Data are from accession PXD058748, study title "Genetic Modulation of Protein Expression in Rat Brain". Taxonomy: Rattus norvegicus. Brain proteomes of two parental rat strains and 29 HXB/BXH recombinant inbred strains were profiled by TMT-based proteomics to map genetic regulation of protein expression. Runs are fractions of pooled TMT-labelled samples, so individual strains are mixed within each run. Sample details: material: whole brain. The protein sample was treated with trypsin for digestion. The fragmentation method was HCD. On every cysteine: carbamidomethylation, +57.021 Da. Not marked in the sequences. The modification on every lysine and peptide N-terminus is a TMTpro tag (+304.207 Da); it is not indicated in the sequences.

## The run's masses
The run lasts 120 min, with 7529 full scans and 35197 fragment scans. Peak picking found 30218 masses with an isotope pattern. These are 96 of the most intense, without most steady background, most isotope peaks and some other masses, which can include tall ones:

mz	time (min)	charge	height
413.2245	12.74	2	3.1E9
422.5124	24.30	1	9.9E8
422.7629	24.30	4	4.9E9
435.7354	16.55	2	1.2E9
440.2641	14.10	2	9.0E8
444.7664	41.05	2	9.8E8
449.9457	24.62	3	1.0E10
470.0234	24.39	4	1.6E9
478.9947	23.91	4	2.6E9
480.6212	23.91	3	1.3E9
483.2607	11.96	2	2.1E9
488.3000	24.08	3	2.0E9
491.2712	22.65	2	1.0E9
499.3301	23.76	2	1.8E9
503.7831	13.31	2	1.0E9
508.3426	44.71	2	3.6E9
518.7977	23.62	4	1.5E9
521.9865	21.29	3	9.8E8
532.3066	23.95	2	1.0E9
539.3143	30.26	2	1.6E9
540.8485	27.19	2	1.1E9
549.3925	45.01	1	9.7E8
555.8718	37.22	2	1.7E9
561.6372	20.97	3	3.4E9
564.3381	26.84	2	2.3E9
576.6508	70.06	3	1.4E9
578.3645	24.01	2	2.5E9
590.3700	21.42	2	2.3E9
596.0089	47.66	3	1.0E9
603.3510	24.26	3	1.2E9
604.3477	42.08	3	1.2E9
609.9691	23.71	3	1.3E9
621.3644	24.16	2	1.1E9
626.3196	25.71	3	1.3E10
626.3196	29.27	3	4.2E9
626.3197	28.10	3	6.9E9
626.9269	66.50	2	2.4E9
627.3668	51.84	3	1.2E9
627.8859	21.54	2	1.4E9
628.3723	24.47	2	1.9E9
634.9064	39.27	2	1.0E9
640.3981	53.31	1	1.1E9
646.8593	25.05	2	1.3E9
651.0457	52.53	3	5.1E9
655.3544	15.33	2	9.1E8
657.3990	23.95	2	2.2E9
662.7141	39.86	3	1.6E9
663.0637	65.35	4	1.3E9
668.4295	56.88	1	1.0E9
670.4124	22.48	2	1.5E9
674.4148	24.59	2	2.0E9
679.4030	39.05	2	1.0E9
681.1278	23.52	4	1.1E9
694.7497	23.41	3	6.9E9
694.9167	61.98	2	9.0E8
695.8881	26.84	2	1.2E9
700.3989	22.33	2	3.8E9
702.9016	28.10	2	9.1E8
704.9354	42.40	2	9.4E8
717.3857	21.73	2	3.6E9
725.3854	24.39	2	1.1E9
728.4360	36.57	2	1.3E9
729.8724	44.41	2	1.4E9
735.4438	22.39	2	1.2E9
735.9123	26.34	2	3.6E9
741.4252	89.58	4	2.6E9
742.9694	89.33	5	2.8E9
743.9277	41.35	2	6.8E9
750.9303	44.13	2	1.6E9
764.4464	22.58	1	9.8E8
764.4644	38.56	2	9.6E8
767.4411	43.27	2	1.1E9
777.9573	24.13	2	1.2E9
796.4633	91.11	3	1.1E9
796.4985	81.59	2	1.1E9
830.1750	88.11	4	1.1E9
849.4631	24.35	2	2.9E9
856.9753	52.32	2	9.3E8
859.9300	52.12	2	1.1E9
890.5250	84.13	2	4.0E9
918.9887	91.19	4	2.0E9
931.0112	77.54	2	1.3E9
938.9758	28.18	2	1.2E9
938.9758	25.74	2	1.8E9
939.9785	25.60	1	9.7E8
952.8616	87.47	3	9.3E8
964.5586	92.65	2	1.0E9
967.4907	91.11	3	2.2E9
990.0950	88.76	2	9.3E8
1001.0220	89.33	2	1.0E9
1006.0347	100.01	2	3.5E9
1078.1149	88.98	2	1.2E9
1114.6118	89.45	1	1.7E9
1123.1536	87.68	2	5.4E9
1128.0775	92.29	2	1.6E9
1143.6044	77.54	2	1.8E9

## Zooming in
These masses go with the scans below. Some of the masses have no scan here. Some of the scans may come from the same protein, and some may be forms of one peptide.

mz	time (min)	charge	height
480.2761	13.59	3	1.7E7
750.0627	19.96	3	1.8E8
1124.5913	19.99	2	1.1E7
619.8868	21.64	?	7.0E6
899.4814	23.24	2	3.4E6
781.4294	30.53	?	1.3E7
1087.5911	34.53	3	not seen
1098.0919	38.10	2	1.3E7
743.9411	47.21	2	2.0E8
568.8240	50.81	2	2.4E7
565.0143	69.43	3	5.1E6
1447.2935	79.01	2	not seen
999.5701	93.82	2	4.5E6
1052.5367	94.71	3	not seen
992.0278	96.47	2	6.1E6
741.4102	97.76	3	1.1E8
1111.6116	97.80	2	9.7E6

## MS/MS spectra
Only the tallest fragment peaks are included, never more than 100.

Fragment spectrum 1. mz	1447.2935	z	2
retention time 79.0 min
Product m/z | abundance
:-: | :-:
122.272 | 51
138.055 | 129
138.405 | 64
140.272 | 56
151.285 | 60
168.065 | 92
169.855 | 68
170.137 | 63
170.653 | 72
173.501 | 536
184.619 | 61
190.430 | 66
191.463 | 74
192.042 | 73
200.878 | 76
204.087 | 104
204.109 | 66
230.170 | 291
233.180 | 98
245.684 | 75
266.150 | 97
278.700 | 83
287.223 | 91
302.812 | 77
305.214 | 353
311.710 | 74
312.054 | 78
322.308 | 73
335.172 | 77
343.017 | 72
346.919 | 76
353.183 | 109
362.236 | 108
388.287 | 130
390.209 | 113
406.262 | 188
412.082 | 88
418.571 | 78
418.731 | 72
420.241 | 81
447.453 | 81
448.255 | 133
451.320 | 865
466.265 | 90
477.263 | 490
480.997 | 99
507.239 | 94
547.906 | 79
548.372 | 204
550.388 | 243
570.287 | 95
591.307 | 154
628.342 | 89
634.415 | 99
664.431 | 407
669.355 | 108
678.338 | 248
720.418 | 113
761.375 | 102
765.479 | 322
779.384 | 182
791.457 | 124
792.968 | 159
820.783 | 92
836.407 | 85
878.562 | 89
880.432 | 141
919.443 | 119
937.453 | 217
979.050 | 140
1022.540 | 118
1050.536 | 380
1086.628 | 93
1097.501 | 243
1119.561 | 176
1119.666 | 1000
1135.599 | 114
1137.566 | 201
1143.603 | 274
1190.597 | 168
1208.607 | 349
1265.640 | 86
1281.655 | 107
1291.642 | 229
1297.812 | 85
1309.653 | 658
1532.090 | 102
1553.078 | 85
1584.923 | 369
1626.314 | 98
Identified fragments:
451.320 → y1
550.388 → y2
664.431 → y3
765.479 → y4
878.562 → y5
1119.666 → y8
1584.923 → y13
792.968 → y13 2+
362.236 → b1
477.263 → b2
591.307 → b4
678.338 → b5
779.384 → b6
880.432 → b7
937.453 → b8
1050.536 → b9
1137.566 → b10
1208.607 → b11
1309.653 → b12
761.375 → b6-H2O
919.443 → b8-H2O
1119.561 → b10-H2O
1190.597 → b11-H2O
1291.642 → b12-H2O
1022.540 → a9
1281.655 → a12
266.150 → PPA internal
353.183 → PPAS internal
466.265 → PPASL internal
570.287 → PGSLTN internal
305.214 → intact tag
Shortlist:
1. GDGGSTTGLSATPPASLPGSLTNVK: very high, 99%
From: non-specific serine/threonine protein kinase (Braf, A0A8I6AFV6)

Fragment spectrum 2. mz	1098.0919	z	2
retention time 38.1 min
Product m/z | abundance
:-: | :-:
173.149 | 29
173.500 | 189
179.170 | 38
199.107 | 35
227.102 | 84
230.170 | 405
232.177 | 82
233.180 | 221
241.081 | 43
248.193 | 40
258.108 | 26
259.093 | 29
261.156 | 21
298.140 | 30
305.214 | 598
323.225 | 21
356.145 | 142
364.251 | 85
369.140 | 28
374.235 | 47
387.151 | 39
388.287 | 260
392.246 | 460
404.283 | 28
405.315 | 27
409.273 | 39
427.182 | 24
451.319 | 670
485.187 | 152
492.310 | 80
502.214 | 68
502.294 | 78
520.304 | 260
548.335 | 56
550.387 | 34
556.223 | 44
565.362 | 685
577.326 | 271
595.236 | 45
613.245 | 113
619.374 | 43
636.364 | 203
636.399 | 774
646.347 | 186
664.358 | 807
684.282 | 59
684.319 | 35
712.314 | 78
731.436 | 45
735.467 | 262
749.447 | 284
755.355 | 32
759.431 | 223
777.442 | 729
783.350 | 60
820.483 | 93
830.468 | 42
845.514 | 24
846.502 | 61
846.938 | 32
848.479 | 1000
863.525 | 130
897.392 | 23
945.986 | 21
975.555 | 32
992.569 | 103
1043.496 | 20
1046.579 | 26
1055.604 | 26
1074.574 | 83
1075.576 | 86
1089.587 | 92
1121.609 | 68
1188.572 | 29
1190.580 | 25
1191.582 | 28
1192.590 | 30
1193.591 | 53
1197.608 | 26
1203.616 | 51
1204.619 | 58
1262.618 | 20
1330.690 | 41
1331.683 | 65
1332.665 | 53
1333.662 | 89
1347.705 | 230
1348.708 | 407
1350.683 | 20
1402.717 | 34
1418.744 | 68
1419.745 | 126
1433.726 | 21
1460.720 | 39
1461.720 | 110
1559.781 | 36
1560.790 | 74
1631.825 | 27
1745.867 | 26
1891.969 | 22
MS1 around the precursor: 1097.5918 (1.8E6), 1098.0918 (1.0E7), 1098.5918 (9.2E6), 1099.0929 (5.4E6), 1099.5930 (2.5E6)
Identified fragments:
451.319 → y1
565.362 → y2
636.399 → y3
735.467 → y4
863.525 → y5
992.569 → y6
1121.609 → y7
1347.705 → y9
1418.744 → y10
392.246 → b1
520.304 → b2
577.326 → b3
664.358 → b4
777.442 → b5
848.479 → b6
1074.574 → b8
1203.616 → b9
1332.665 → b10
1460.720 → b11
1559.781 → b12
548.335 → y2-NH3
619.374 → y3-NH3
846.502 → y5-NH3
1330.690 → y9-NH3
502.294 → b2-H2O
646.347 → b4-H2O
759.431 → b5-H2O
830.468 → b6-H2O
364.251 → a1
492.310 → a2
636.364 → a4
749.447 → a5
820.483 → a6
1046.579 → a8
1089.587 → precursor-NH3 2+
199.107 → PE-CO internal
227.102 → PE internal
241.081 → EE-H2O internal
258.108 → EQ internal
259.093 → EE internal
298.140 → APE internal
356.145 → PEE internal
369.140 → EEQ-H2O internal
387.151 → EEQ internal
427.182 → APEE internal
485.187 → PEEE internal
613.245 → PEEEQ internal
712.314 → PEEEQV internal
305.214 → intact tag
1075.576 → b8 iso1
1204.619 → b9 iso1
1331.683 → y9-NH3 iso1
Shortlist:
1. SQGSIAPEEEQVANK: very high, 99%
From: SWI/SNF-related matrix-associated actin-dependent regulator of chromatin subfamily E member 1 (Smarce1, Q56A18)

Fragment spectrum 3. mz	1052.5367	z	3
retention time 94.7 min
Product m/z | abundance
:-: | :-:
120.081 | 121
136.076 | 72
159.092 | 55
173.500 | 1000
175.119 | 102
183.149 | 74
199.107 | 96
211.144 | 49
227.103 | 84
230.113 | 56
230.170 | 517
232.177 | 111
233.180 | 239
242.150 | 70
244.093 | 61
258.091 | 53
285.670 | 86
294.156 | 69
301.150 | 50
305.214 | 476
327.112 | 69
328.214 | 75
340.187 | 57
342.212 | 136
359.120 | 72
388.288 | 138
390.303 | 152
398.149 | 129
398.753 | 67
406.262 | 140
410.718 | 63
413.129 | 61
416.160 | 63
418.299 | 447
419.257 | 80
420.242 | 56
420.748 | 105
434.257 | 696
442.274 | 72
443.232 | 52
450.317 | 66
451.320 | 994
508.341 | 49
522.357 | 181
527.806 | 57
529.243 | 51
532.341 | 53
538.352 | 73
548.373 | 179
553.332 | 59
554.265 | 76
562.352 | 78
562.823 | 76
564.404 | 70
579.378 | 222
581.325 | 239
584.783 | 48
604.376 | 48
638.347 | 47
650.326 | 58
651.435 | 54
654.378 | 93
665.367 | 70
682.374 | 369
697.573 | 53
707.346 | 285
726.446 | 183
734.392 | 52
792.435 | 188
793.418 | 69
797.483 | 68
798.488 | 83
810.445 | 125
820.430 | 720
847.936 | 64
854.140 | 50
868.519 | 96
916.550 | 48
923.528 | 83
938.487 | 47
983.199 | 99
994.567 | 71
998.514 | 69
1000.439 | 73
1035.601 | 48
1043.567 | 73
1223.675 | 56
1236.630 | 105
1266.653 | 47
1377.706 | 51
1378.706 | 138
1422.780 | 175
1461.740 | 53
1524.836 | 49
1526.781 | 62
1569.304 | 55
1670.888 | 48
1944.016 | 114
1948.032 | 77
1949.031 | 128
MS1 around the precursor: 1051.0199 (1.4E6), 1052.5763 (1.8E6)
Identified fragments:
451.320 → y1
522.357 → y2
810.445 → y4
923.528 → y5
994.567 → y6
1223.675 → y8
847.936 → y12 2+
419.257 → b1
650.326 → b3
707.346 → b4
820.430 → b5
1461.740 → b11
665.367 → y3-NH3
792.435 → y4-H2O
793.418 → y4-NH3
301.150 → TQA internal
359.120 → QDD internal
416.160 → PCSA internal
529.243 → PCSAL internal
305.214 → intact tag
Shortlist:
1. NACGIPCSALLQDDITQAIQCAK: very high, 99%
From: Lysozyme C-1 (Lyz1, P00697) (or a close relative)

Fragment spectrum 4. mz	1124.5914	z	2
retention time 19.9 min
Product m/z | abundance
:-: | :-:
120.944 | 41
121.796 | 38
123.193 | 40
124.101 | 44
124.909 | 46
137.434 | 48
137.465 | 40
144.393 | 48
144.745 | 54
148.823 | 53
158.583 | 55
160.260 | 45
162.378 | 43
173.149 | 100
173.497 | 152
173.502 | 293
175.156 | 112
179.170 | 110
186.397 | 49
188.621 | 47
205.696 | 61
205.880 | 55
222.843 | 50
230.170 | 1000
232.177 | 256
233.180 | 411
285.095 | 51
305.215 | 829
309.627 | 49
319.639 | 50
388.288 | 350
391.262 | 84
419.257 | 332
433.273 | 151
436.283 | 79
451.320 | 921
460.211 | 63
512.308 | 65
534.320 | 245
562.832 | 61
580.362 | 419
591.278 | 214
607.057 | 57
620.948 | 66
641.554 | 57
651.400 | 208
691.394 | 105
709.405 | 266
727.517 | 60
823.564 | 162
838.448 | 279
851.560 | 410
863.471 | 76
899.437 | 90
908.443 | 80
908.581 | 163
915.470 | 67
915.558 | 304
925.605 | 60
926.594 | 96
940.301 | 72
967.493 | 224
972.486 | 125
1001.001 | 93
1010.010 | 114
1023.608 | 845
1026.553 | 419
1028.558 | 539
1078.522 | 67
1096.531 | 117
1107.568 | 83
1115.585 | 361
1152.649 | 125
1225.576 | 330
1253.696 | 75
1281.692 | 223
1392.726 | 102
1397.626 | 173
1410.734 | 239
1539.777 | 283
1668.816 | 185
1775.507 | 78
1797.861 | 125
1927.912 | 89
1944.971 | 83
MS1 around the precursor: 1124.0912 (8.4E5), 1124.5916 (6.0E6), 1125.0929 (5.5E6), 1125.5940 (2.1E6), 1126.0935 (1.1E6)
Identified fragments:
451.320 → y1
580.362 → y2
709.405 → y3
838.448 → y4
967.493 → y5
1096.531 → y6
1225.576 → y7
1397.626 → y9
915.470 → y10 2+
419.257 → b1
851.560 → b2
908.581 → b3
1023.608 → b4
1152.649 → b5
1281.692 → b6
1410.734 → b7
1539.777 → b8
1668.816 → b9
1797.861 → b10
899.437 → b10 2+
691.394 → y3-H2O
1078.522 → y6-H2O
1392.726 → b7-H2O
391.262 → a1
823.564 → a2
1253.696 → a6
1115.585 → precursor-H2O 2+
305.215 → intact tag
Shortlist:
1. NKGDEEEEEEK: very high, 99%
From: Calnexin (Canx, P35565)

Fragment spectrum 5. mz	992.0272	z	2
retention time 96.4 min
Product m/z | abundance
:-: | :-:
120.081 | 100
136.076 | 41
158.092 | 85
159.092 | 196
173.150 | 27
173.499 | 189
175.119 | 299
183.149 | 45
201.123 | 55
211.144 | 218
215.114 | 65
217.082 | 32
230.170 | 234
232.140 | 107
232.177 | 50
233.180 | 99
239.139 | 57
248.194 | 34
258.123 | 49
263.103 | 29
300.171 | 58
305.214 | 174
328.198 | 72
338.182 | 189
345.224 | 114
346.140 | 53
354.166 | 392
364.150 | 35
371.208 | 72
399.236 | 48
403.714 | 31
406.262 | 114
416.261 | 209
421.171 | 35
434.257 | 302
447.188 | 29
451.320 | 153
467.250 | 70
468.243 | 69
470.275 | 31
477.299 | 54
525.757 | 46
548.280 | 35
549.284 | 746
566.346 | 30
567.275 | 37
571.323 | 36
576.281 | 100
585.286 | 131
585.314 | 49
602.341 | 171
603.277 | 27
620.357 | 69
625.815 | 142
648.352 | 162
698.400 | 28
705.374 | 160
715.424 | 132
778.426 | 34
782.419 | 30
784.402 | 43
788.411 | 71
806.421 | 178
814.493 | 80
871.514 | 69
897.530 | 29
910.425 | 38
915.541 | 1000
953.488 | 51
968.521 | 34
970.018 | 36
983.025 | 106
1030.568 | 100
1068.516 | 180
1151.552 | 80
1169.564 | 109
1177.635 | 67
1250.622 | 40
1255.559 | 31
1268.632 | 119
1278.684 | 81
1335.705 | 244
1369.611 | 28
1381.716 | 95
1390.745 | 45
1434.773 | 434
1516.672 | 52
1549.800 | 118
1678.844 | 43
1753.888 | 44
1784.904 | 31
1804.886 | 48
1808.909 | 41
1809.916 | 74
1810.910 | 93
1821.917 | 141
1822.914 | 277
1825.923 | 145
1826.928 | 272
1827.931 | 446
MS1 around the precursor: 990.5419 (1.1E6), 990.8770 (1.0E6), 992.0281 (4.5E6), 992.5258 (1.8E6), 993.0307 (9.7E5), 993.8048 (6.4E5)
Identified fragments:
175.119 → y1
232.140 → y2
345.224 → y3
416.261 → y4
602.341 → y5
715.424 → y6
814.493 → y7
915.541 → y8
1030.568 → y9
1177.635 → y10
1278.684 → y11
1335.705 → y12
1434.773 → y13
1549.800 → y14
434.257 → b1
549.284 → b2
648.352 → b3
705.374 → b4
806.421 → b5
953.488 → b6
1068.516 → b7
1169.564 → b8
1268.632 → b9
1381.716 → b10
158.092 → y1-NH3
215.114 → y2-NH3
328.198 → y3-NH3
399.236 → y4-NH3
585.314 → y5-NH3
698.400 → y6-NH3
897.530 → y8-H2O
788.411 → b5-H2O
1151.552 → b8-H2O
1250.622 → b9-H2O
406.262 → a1
620.357 → a3
778.426 → a5
983.025 → precursor-H2O 2+
201.123 → TV internal
217.082 → DT internal
258.123 → WA internal
263.103 → FD internal
300.171 → LW internal
346.140 → TFD-H2O internal
364.150 → TFD internal
371.208 → LWA internal
421.171 → GTFD internal
470.275 → VLWA internal
120.081 → imm(F)
159.092 → imm(W)
305.214 → intact tag
Shortlist:
1. EDVGTFDTVLWAIGR: very high, 99%
From: Thioredoxin reductase 2, mitochondrial (Txnrd2, Q9Z0J5)

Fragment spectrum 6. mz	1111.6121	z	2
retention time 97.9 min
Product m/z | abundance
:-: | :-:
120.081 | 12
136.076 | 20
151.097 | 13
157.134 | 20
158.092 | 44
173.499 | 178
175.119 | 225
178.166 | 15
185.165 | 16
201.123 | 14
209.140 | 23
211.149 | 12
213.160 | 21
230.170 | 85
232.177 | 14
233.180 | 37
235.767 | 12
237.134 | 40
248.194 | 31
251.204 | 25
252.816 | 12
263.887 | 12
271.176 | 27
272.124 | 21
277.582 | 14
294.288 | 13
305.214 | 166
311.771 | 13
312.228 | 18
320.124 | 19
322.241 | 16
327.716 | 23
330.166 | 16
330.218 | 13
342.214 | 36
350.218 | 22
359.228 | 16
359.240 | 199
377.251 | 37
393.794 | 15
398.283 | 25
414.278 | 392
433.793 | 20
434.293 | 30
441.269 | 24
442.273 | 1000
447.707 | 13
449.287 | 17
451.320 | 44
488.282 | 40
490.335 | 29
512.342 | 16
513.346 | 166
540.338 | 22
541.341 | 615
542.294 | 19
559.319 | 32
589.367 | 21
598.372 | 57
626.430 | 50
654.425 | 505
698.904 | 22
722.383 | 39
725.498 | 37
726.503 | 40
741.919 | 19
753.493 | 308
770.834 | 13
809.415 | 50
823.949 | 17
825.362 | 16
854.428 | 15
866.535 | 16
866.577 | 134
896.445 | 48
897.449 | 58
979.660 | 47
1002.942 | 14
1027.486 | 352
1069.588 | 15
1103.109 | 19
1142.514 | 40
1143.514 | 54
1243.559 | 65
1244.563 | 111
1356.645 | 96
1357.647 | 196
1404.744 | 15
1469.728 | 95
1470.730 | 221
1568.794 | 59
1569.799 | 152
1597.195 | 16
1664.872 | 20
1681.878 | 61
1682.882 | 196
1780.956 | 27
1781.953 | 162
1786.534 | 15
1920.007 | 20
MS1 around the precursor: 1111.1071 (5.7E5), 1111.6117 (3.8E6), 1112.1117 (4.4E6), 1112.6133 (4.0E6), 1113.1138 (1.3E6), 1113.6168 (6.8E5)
Identified fragments:
175.119 → y1
359.240 → y3
488.282 → y4
559.319 → y5
722.383 → y6
809.415 → y7
896.445 → y8
1027.486 → y9
1142.514 → y10
1243.559 → y11
1356.645 → y12
1469.728 → y13
1568.794 → y14
1681.878 → y15
1780.956 → y16
442.273 → b1
541.341 → b2
654.425 → b3
753.493 → b4
866.577 → b5
979.660 → b6
598.372 → b8 2+
158.092 → y1-NH3
271.176 → y2-NH3
342.214 → y3-NH3
542.294 → y5-NH3
589.367 → b8-H2O 2+
741.919 → b11-H2O 2+
414.278 → a1
513.346 → a2
626.430 → a3
725.498 → a4
185.165 → VL-CO internal
213.160 → VL internal
272.124 → AEA internal
312.228 → VLV internal
330.166 → LTD internal
136.076 → imm(Y)
305.214 → intact tag
1143.514 → y10 iso1
Shortlist:
1. HVLVILTDMSSYAEALR: very high, 99%
From: V-type proton ATPase subunit B, brain isoform (Atp6v1b2, P62815)

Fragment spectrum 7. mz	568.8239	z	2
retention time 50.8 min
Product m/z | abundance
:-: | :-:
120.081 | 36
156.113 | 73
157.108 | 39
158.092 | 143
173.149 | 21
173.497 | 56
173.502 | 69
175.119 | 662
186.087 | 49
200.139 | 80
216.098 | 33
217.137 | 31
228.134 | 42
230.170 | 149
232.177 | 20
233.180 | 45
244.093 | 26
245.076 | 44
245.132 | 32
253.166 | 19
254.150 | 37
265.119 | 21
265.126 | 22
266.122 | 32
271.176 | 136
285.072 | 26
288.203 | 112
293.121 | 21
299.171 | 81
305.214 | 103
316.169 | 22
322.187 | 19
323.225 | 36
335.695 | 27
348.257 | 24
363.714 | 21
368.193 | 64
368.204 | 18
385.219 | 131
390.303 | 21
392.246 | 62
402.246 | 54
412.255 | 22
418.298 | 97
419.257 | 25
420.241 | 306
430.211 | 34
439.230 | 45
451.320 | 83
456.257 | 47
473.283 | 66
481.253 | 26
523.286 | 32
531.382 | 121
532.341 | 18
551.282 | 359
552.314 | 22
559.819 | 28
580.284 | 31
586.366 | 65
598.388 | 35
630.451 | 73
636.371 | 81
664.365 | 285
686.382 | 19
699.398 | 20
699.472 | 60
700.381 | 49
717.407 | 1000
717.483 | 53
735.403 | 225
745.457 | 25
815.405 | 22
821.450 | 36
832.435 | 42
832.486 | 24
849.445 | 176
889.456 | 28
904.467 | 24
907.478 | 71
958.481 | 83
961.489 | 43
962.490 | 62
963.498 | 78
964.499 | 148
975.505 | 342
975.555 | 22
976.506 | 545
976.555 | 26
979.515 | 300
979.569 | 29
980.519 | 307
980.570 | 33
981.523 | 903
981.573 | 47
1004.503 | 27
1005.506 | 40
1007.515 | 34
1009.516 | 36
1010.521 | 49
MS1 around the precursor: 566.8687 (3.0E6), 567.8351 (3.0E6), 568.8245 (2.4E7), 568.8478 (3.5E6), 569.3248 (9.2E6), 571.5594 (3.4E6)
Identified fragments:
175.119 → y1
288.203 → y2
402.246 → y3
473.283 → y4
717.407 → y6
420.241 → b1
664.365 → b3
735.403 → b4
849.445 → b5
157.108 → y1-H2O
158.092 → y1-NH3
271.176 → y2-NH3
385.219 → y3-NH3
456.257 → y4-NH3
700.381 → y6-NH3
392.246 → a1
636.371 → a3
821.450 → a5
559.819 → precursor-H2O 2+
299.171 → ANI internal
316.169 → LMA internal
430.211 → LMAN internal
305.214 → intact tag
Shortlist:
1. DLMANIR: very low, 35%
2. DMLANIR: very low, 30%
From: Transmembrane channel-like protein (Tmc3, D3ZHV6), if the peptide is right

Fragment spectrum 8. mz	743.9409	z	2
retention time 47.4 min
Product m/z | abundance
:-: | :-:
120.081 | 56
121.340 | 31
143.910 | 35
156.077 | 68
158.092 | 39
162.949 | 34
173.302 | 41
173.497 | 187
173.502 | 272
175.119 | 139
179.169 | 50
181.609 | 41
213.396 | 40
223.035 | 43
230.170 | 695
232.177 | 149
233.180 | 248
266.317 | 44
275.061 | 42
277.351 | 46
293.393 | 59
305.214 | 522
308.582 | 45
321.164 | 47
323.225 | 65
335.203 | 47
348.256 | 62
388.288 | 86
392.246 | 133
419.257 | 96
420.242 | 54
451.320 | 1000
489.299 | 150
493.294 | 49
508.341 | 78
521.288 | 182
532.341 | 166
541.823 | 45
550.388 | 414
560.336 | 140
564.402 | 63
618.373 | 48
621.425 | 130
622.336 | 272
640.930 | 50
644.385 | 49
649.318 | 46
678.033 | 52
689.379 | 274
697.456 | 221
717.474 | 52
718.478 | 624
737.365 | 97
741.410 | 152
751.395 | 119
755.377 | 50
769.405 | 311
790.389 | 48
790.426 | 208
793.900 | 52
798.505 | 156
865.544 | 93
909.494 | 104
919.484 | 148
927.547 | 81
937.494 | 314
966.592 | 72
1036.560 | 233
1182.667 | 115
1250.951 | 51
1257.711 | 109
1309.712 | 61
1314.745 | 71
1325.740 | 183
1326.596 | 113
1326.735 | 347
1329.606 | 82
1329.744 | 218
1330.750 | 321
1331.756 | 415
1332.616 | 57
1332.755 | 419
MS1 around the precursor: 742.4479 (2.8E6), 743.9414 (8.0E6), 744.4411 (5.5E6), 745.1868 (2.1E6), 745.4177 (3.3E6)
Identified fragments:
451.320 → y1
550.388 → y2
621.425 → y3
718.478 → y4
865.544 → y5
966.592 → y6
392.246 → b1
521.288 → b2
622.336 → b3
769.405 → b4
937.494 → b6
1036.560 → b7
751.395 → b4-H2O
919.484 → b6-H2O
493.294 → a2
741.410 → a4
909.494 → a6
120.081 → imm(F)
305.214 → intact tag
Shortlist:
1. SETFPAVK: very high, 99%
From: AP complex subunit beta (Ap4b1, A0A8I6A896)

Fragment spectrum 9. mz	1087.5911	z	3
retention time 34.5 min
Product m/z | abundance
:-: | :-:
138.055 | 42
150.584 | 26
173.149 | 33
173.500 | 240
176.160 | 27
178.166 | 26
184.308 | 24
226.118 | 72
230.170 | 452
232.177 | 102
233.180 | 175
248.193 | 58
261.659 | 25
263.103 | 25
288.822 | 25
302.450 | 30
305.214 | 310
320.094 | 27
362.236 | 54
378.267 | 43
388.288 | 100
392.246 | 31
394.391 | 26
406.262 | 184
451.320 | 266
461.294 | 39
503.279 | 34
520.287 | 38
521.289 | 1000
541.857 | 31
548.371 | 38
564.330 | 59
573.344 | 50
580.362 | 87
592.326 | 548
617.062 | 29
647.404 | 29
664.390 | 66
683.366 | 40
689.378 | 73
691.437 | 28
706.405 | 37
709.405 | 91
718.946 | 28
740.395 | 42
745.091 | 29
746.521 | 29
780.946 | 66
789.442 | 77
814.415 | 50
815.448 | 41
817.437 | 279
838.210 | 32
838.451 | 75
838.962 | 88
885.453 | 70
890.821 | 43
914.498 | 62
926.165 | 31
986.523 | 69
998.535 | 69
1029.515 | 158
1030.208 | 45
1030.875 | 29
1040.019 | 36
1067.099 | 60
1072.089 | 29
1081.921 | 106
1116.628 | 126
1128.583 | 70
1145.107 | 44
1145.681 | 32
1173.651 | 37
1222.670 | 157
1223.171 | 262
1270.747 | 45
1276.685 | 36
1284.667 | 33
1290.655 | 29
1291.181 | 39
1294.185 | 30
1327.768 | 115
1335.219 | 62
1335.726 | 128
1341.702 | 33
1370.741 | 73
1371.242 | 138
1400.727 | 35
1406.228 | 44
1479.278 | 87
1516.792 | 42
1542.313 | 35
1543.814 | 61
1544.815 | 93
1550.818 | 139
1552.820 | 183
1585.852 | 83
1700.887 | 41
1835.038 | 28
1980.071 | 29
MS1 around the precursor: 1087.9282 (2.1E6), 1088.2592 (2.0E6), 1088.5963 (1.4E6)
Identified fragments:
451.320 → y1
580.362 → y2
709.405 → y3
838.451 → y4
1270.747 → y5
1327.768 → y6
664.390 → y6 2+
1585.852 → y8
1700.887 → y9
1067.099 → y10 2+
1116.628 → y11 2+
1222.670 → y13 2+
1335.219 → y15 2+
1370.741 → y16 2+
406.262 → b1
521.289 → b2
592.326 → b3
689.378 → b4
817.437 → b5
914.498 → b6
1029.515 → b7
1128.583 → b8
780.946 → b9 2+
1276.685 → b15 2+
503.279 → b2-H2O
378.267 → a1
564.330 → a3
789.442 → a5
1081.921 → precursor-NH3 3+
226.118 → PQ internal
647.404 → DVK internal
305.214 → intact tag
1223.171 → y13 2+ iso1
1335.726 → y15 2+ iso1
1371.242 → y16 2+ iso1
Shortlist:
1. TDAPQPDVKDEEGKEEEK: very high, 99%
From: Calnexin (Canx, P35565)

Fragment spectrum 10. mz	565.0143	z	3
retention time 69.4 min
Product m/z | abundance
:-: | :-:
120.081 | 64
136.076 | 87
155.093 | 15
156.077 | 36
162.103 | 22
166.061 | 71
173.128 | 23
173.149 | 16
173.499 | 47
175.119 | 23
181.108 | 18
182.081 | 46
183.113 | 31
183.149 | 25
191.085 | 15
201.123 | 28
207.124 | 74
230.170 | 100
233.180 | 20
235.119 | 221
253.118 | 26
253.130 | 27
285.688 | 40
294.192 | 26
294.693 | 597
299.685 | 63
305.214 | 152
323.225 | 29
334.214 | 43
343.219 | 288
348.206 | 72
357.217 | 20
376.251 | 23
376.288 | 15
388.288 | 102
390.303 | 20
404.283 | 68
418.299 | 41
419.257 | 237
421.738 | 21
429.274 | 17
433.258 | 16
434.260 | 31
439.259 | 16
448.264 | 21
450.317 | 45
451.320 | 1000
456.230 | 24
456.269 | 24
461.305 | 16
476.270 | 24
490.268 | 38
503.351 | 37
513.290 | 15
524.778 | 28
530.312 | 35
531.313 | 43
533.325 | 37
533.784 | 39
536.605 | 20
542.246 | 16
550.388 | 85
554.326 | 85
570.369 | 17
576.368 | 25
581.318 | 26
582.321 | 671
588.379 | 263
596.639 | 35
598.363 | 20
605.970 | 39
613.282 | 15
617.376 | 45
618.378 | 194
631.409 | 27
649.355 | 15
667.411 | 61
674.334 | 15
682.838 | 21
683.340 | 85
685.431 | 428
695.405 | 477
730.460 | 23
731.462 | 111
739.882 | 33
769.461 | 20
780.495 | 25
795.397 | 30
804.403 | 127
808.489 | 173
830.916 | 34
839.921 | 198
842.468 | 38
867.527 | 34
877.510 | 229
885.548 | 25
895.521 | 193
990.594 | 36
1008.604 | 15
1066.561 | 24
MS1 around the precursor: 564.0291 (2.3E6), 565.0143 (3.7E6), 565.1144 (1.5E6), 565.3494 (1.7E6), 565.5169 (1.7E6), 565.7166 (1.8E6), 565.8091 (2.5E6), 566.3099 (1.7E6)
Identified fragments:
451.320 → y1
588.379 → y2
294.693 → y2 2+
685.431 → y3
343.219 → y3 2+
885.548 → y5
419.257 → b1
582.321 → b2
695.405 → b3
808.489 → b4
895.521 → b5
1008.604 → b6
570.369 → y2-H2O
877.510 → b5-H2O
990.594 → b6-H2O
554.326 → a2
667.411 → a3
780.495 → a4
867.527 → a5
173.128 → LS-CO internal
183.113 → LS-H2O internal
201.123 → LS internal
207.124 → PH-CO internal
235.119 → PH internal
348.206 → LPH internal
136.076 → imm(Y)
305.214 → intact tag
Shortlist:
1. NYLLSLPHK: very high, 99%
From: Mitogen-activated protein kinase 1 (Mapk1, P63086)

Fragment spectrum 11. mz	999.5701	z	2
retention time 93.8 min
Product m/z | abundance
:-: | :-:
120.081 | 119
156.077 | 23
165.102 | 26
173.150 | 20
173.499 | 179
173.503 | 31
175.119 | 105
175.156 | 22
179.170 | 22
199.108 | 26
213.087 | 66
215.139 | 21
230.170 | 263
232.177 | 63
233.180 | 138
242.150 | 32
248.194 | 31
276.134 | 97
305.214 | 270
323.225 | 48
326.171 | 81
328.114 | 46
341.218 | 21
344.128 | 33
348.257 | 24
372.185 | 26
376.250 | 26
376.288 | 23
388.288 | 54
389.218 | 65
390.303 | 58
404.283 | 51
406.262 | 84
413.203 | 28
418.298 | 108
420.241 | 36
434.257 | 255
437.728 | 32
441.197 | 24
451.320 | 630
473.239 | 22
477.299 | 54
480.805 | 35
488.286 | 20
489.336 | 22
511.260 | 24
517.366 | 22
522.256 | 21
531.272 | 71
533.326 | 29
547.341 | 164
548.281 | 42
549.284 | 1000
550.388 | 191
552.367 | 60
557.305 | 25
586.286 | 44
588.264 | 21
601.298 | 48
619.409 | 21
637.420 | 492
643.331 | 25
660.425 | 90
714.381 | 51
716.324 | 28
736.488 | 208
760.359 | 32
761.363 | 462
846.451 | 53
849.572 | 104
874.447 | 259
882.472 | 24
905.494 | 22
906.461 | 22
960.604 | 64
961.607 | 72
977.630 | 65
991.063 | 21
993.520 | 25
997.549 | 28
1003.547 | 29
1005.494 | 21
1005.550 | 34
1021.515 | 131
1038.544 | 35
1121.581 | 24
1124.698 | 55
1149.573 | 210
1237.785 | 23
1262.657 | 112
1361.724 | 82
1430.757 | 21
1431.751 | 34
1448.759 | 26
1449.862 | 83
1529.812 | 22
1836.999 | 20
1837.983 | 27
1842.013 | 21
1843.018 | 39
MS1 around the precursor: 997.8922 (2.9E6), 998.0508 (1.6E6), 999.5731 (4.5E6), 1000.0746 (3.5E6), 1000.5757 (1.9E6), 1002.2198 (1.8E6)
Identified fragments:
451.320 → y1
550.388 → y2
637.420 → y3
736.488 → y4
849.572 → y5
977.630 → y6
1124.698 → y7
1237.785 → y8
1449.862 → y10
434.257 → b1
549.284 → b2
761.363 → b4
874.447 → b5
1021.515 → b6
1149.573 → b7
1262.657 → b8
1361.724 → b9
1448.759 → b10
619.409 → y3-H2O
960.604 → y6-NH3
480.805 → y6-NH3 2+
531.272 → b2-H2O
1430.757 → b10-H2O
1529.812 → b11-H2O
406.262 → a1
846.451 → a5
993.520 → a6
1121.581 → a7
991.063 → precursor-NH3 2+
213.087 → DP internal
242.150 → QL internal
276.134 → FQ internal
326.171 → PDI internal
328.114 → DPD internal
341.218 → QLV internal
389.218 → IFQ internal
441.197 → DPDI internal
473.239 → PDIF internal
488.286 → FQLV internal
601.298 → PDIFQ internal
714.381 → PDIFQL internal
120.081 → imm(F)
305.214 → intact tag
961.607 → y6-NH3 iso1
1431.751 → b10-H2O iso1
Shortlist:
1. EDPDIFQLVSVK: very high, 99%
From: WD repeat-containing protein 75 (Wdr75, A6INT4)

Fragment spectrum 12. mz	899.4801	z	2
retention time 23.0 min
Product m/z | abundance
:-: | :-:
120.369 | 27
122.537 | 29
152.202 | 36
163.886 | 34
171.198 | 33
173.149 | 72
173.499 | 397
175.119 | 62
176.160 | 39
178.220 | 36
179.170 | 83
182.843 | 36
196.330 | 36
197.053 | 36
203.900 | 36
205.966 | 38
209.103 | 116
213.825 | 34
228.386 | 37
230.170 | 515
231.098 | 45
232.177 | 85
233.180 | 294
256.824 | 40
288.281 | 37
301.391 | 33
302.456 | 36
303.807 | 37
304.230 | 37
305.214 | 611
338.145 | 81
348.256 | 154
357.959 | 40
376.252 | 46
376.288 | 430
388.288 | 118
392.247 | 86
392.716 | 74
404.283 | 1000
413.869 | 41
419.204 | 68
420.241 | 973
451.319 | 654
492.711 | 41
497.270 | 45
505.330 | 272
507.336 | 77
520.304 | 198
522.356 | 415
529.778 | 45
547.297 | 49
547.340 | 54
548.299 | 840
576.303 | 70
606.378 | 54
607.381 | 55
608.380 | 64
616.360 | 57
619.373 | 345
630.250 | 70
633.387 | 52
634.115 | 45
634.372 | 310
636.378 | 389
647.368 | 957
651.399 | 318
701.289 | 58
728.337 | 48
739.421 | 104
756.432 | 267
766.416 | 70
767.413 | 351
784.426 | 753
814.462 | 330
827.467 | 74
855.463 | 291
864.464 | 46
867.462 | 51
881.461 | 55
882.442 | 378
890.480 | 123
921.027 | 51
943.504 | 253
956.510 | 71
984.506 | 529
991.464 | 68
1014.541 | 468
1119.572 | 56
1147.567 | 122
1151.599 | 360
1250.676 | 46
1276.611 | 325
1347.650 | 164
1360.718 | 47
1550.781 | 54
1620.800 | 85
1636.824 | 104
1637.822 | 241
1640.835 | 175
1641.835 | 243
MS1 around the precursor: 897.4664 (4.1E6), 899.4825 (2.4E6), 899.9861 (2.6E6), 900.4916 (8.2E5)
Identified fragments:
451.319 → y1
522.356 → y2
651.399 → y3
814.462 → y4
943.504 → y5
1014.541 → y6
1151.599 → y7
576.303 → y7 2+
1250.676 → y8
420.241 → b1
548.299 → b2
647.368 → b3
784.426 → b4
855.463 → b5
984.506 → b6
1147.567 → b7
1276.611 → b8
1347.650 → b9
505.330 → y2-NH3
633.387 → y3-H2O
634.372 → y3-NH3
1360.718 → y9-H2O
766.416 → b4-H2O
392.247 → a1
520.304 → a2
619.373 → a3
756.432 → a4
827.467 → a5
956.510 → a6
1119.572 → a7
890.480 → precursor-H2O 2+
209.103 → HA internal
338.145 → HAE internal
305.214 → intact tag
Shortlist:
1. DQVHAEYEAK: very high, 99%
From: Sorting nexin-30 (Snx30, A0A0G2JUF2)

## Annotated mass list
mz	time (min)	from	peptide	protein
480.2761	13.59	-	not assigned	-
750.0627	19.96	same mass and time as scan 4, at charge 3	NKGDEEEEEEK	Canx
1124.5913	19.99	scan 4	NKGDEEEEEEK	Canx
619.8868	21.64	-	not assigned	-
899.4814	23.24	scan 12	DQVHAEYEAK	Snx30
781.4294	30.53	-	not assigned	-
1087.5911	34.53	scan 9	TDAPQPDVKDEEGKEEEK	Canx
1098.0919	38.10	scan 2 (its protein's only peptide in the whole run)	SQGSIAPEEEQVANK	Smarce1 (rests on one peptide)
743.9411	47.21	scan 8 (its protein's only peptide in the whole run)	SETFPAVK	Ap4b1 (rests on one peptide)
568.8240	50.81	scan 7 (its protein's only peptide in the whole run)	DLMANIR (only a guess)	Tmc3, if the peptide is right (rests on one peptide)
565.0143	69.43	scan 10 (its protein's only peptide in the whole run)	NYLLSLPHK	Mapk1 (rests on one peptide)
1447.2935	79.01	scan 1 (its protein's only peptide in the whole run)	GDGGSTTGLSATPPASLPGSLTNVK	Braf (rests on one peptide)
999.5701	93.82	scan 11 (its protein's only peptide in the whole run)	EDPDIFQLVSVK	Wdr75 (rests on one peptide)
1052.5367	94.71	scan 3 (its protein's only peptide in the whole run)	NACGIPCSALLQDDITQAIQCAK	Lyz1 (or a close relative) (rests on one peptide)
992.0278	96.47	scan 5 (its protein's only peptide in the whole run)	EDVGTFDTVLWAIGR	Txnrd2 (rests on one peptide)
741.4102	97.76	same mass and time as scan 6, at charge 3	HVLVILTDMSSYAEALR	Atp6v1b2
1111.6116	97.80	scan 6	HVLVILTDMSSYAEALR	Atp6v1b2

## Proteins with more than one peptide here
- Scans 4 and 9: 2 peptides of Calnexin (Canx, P35565). These scans cover residues 518-546 of its 591 residues.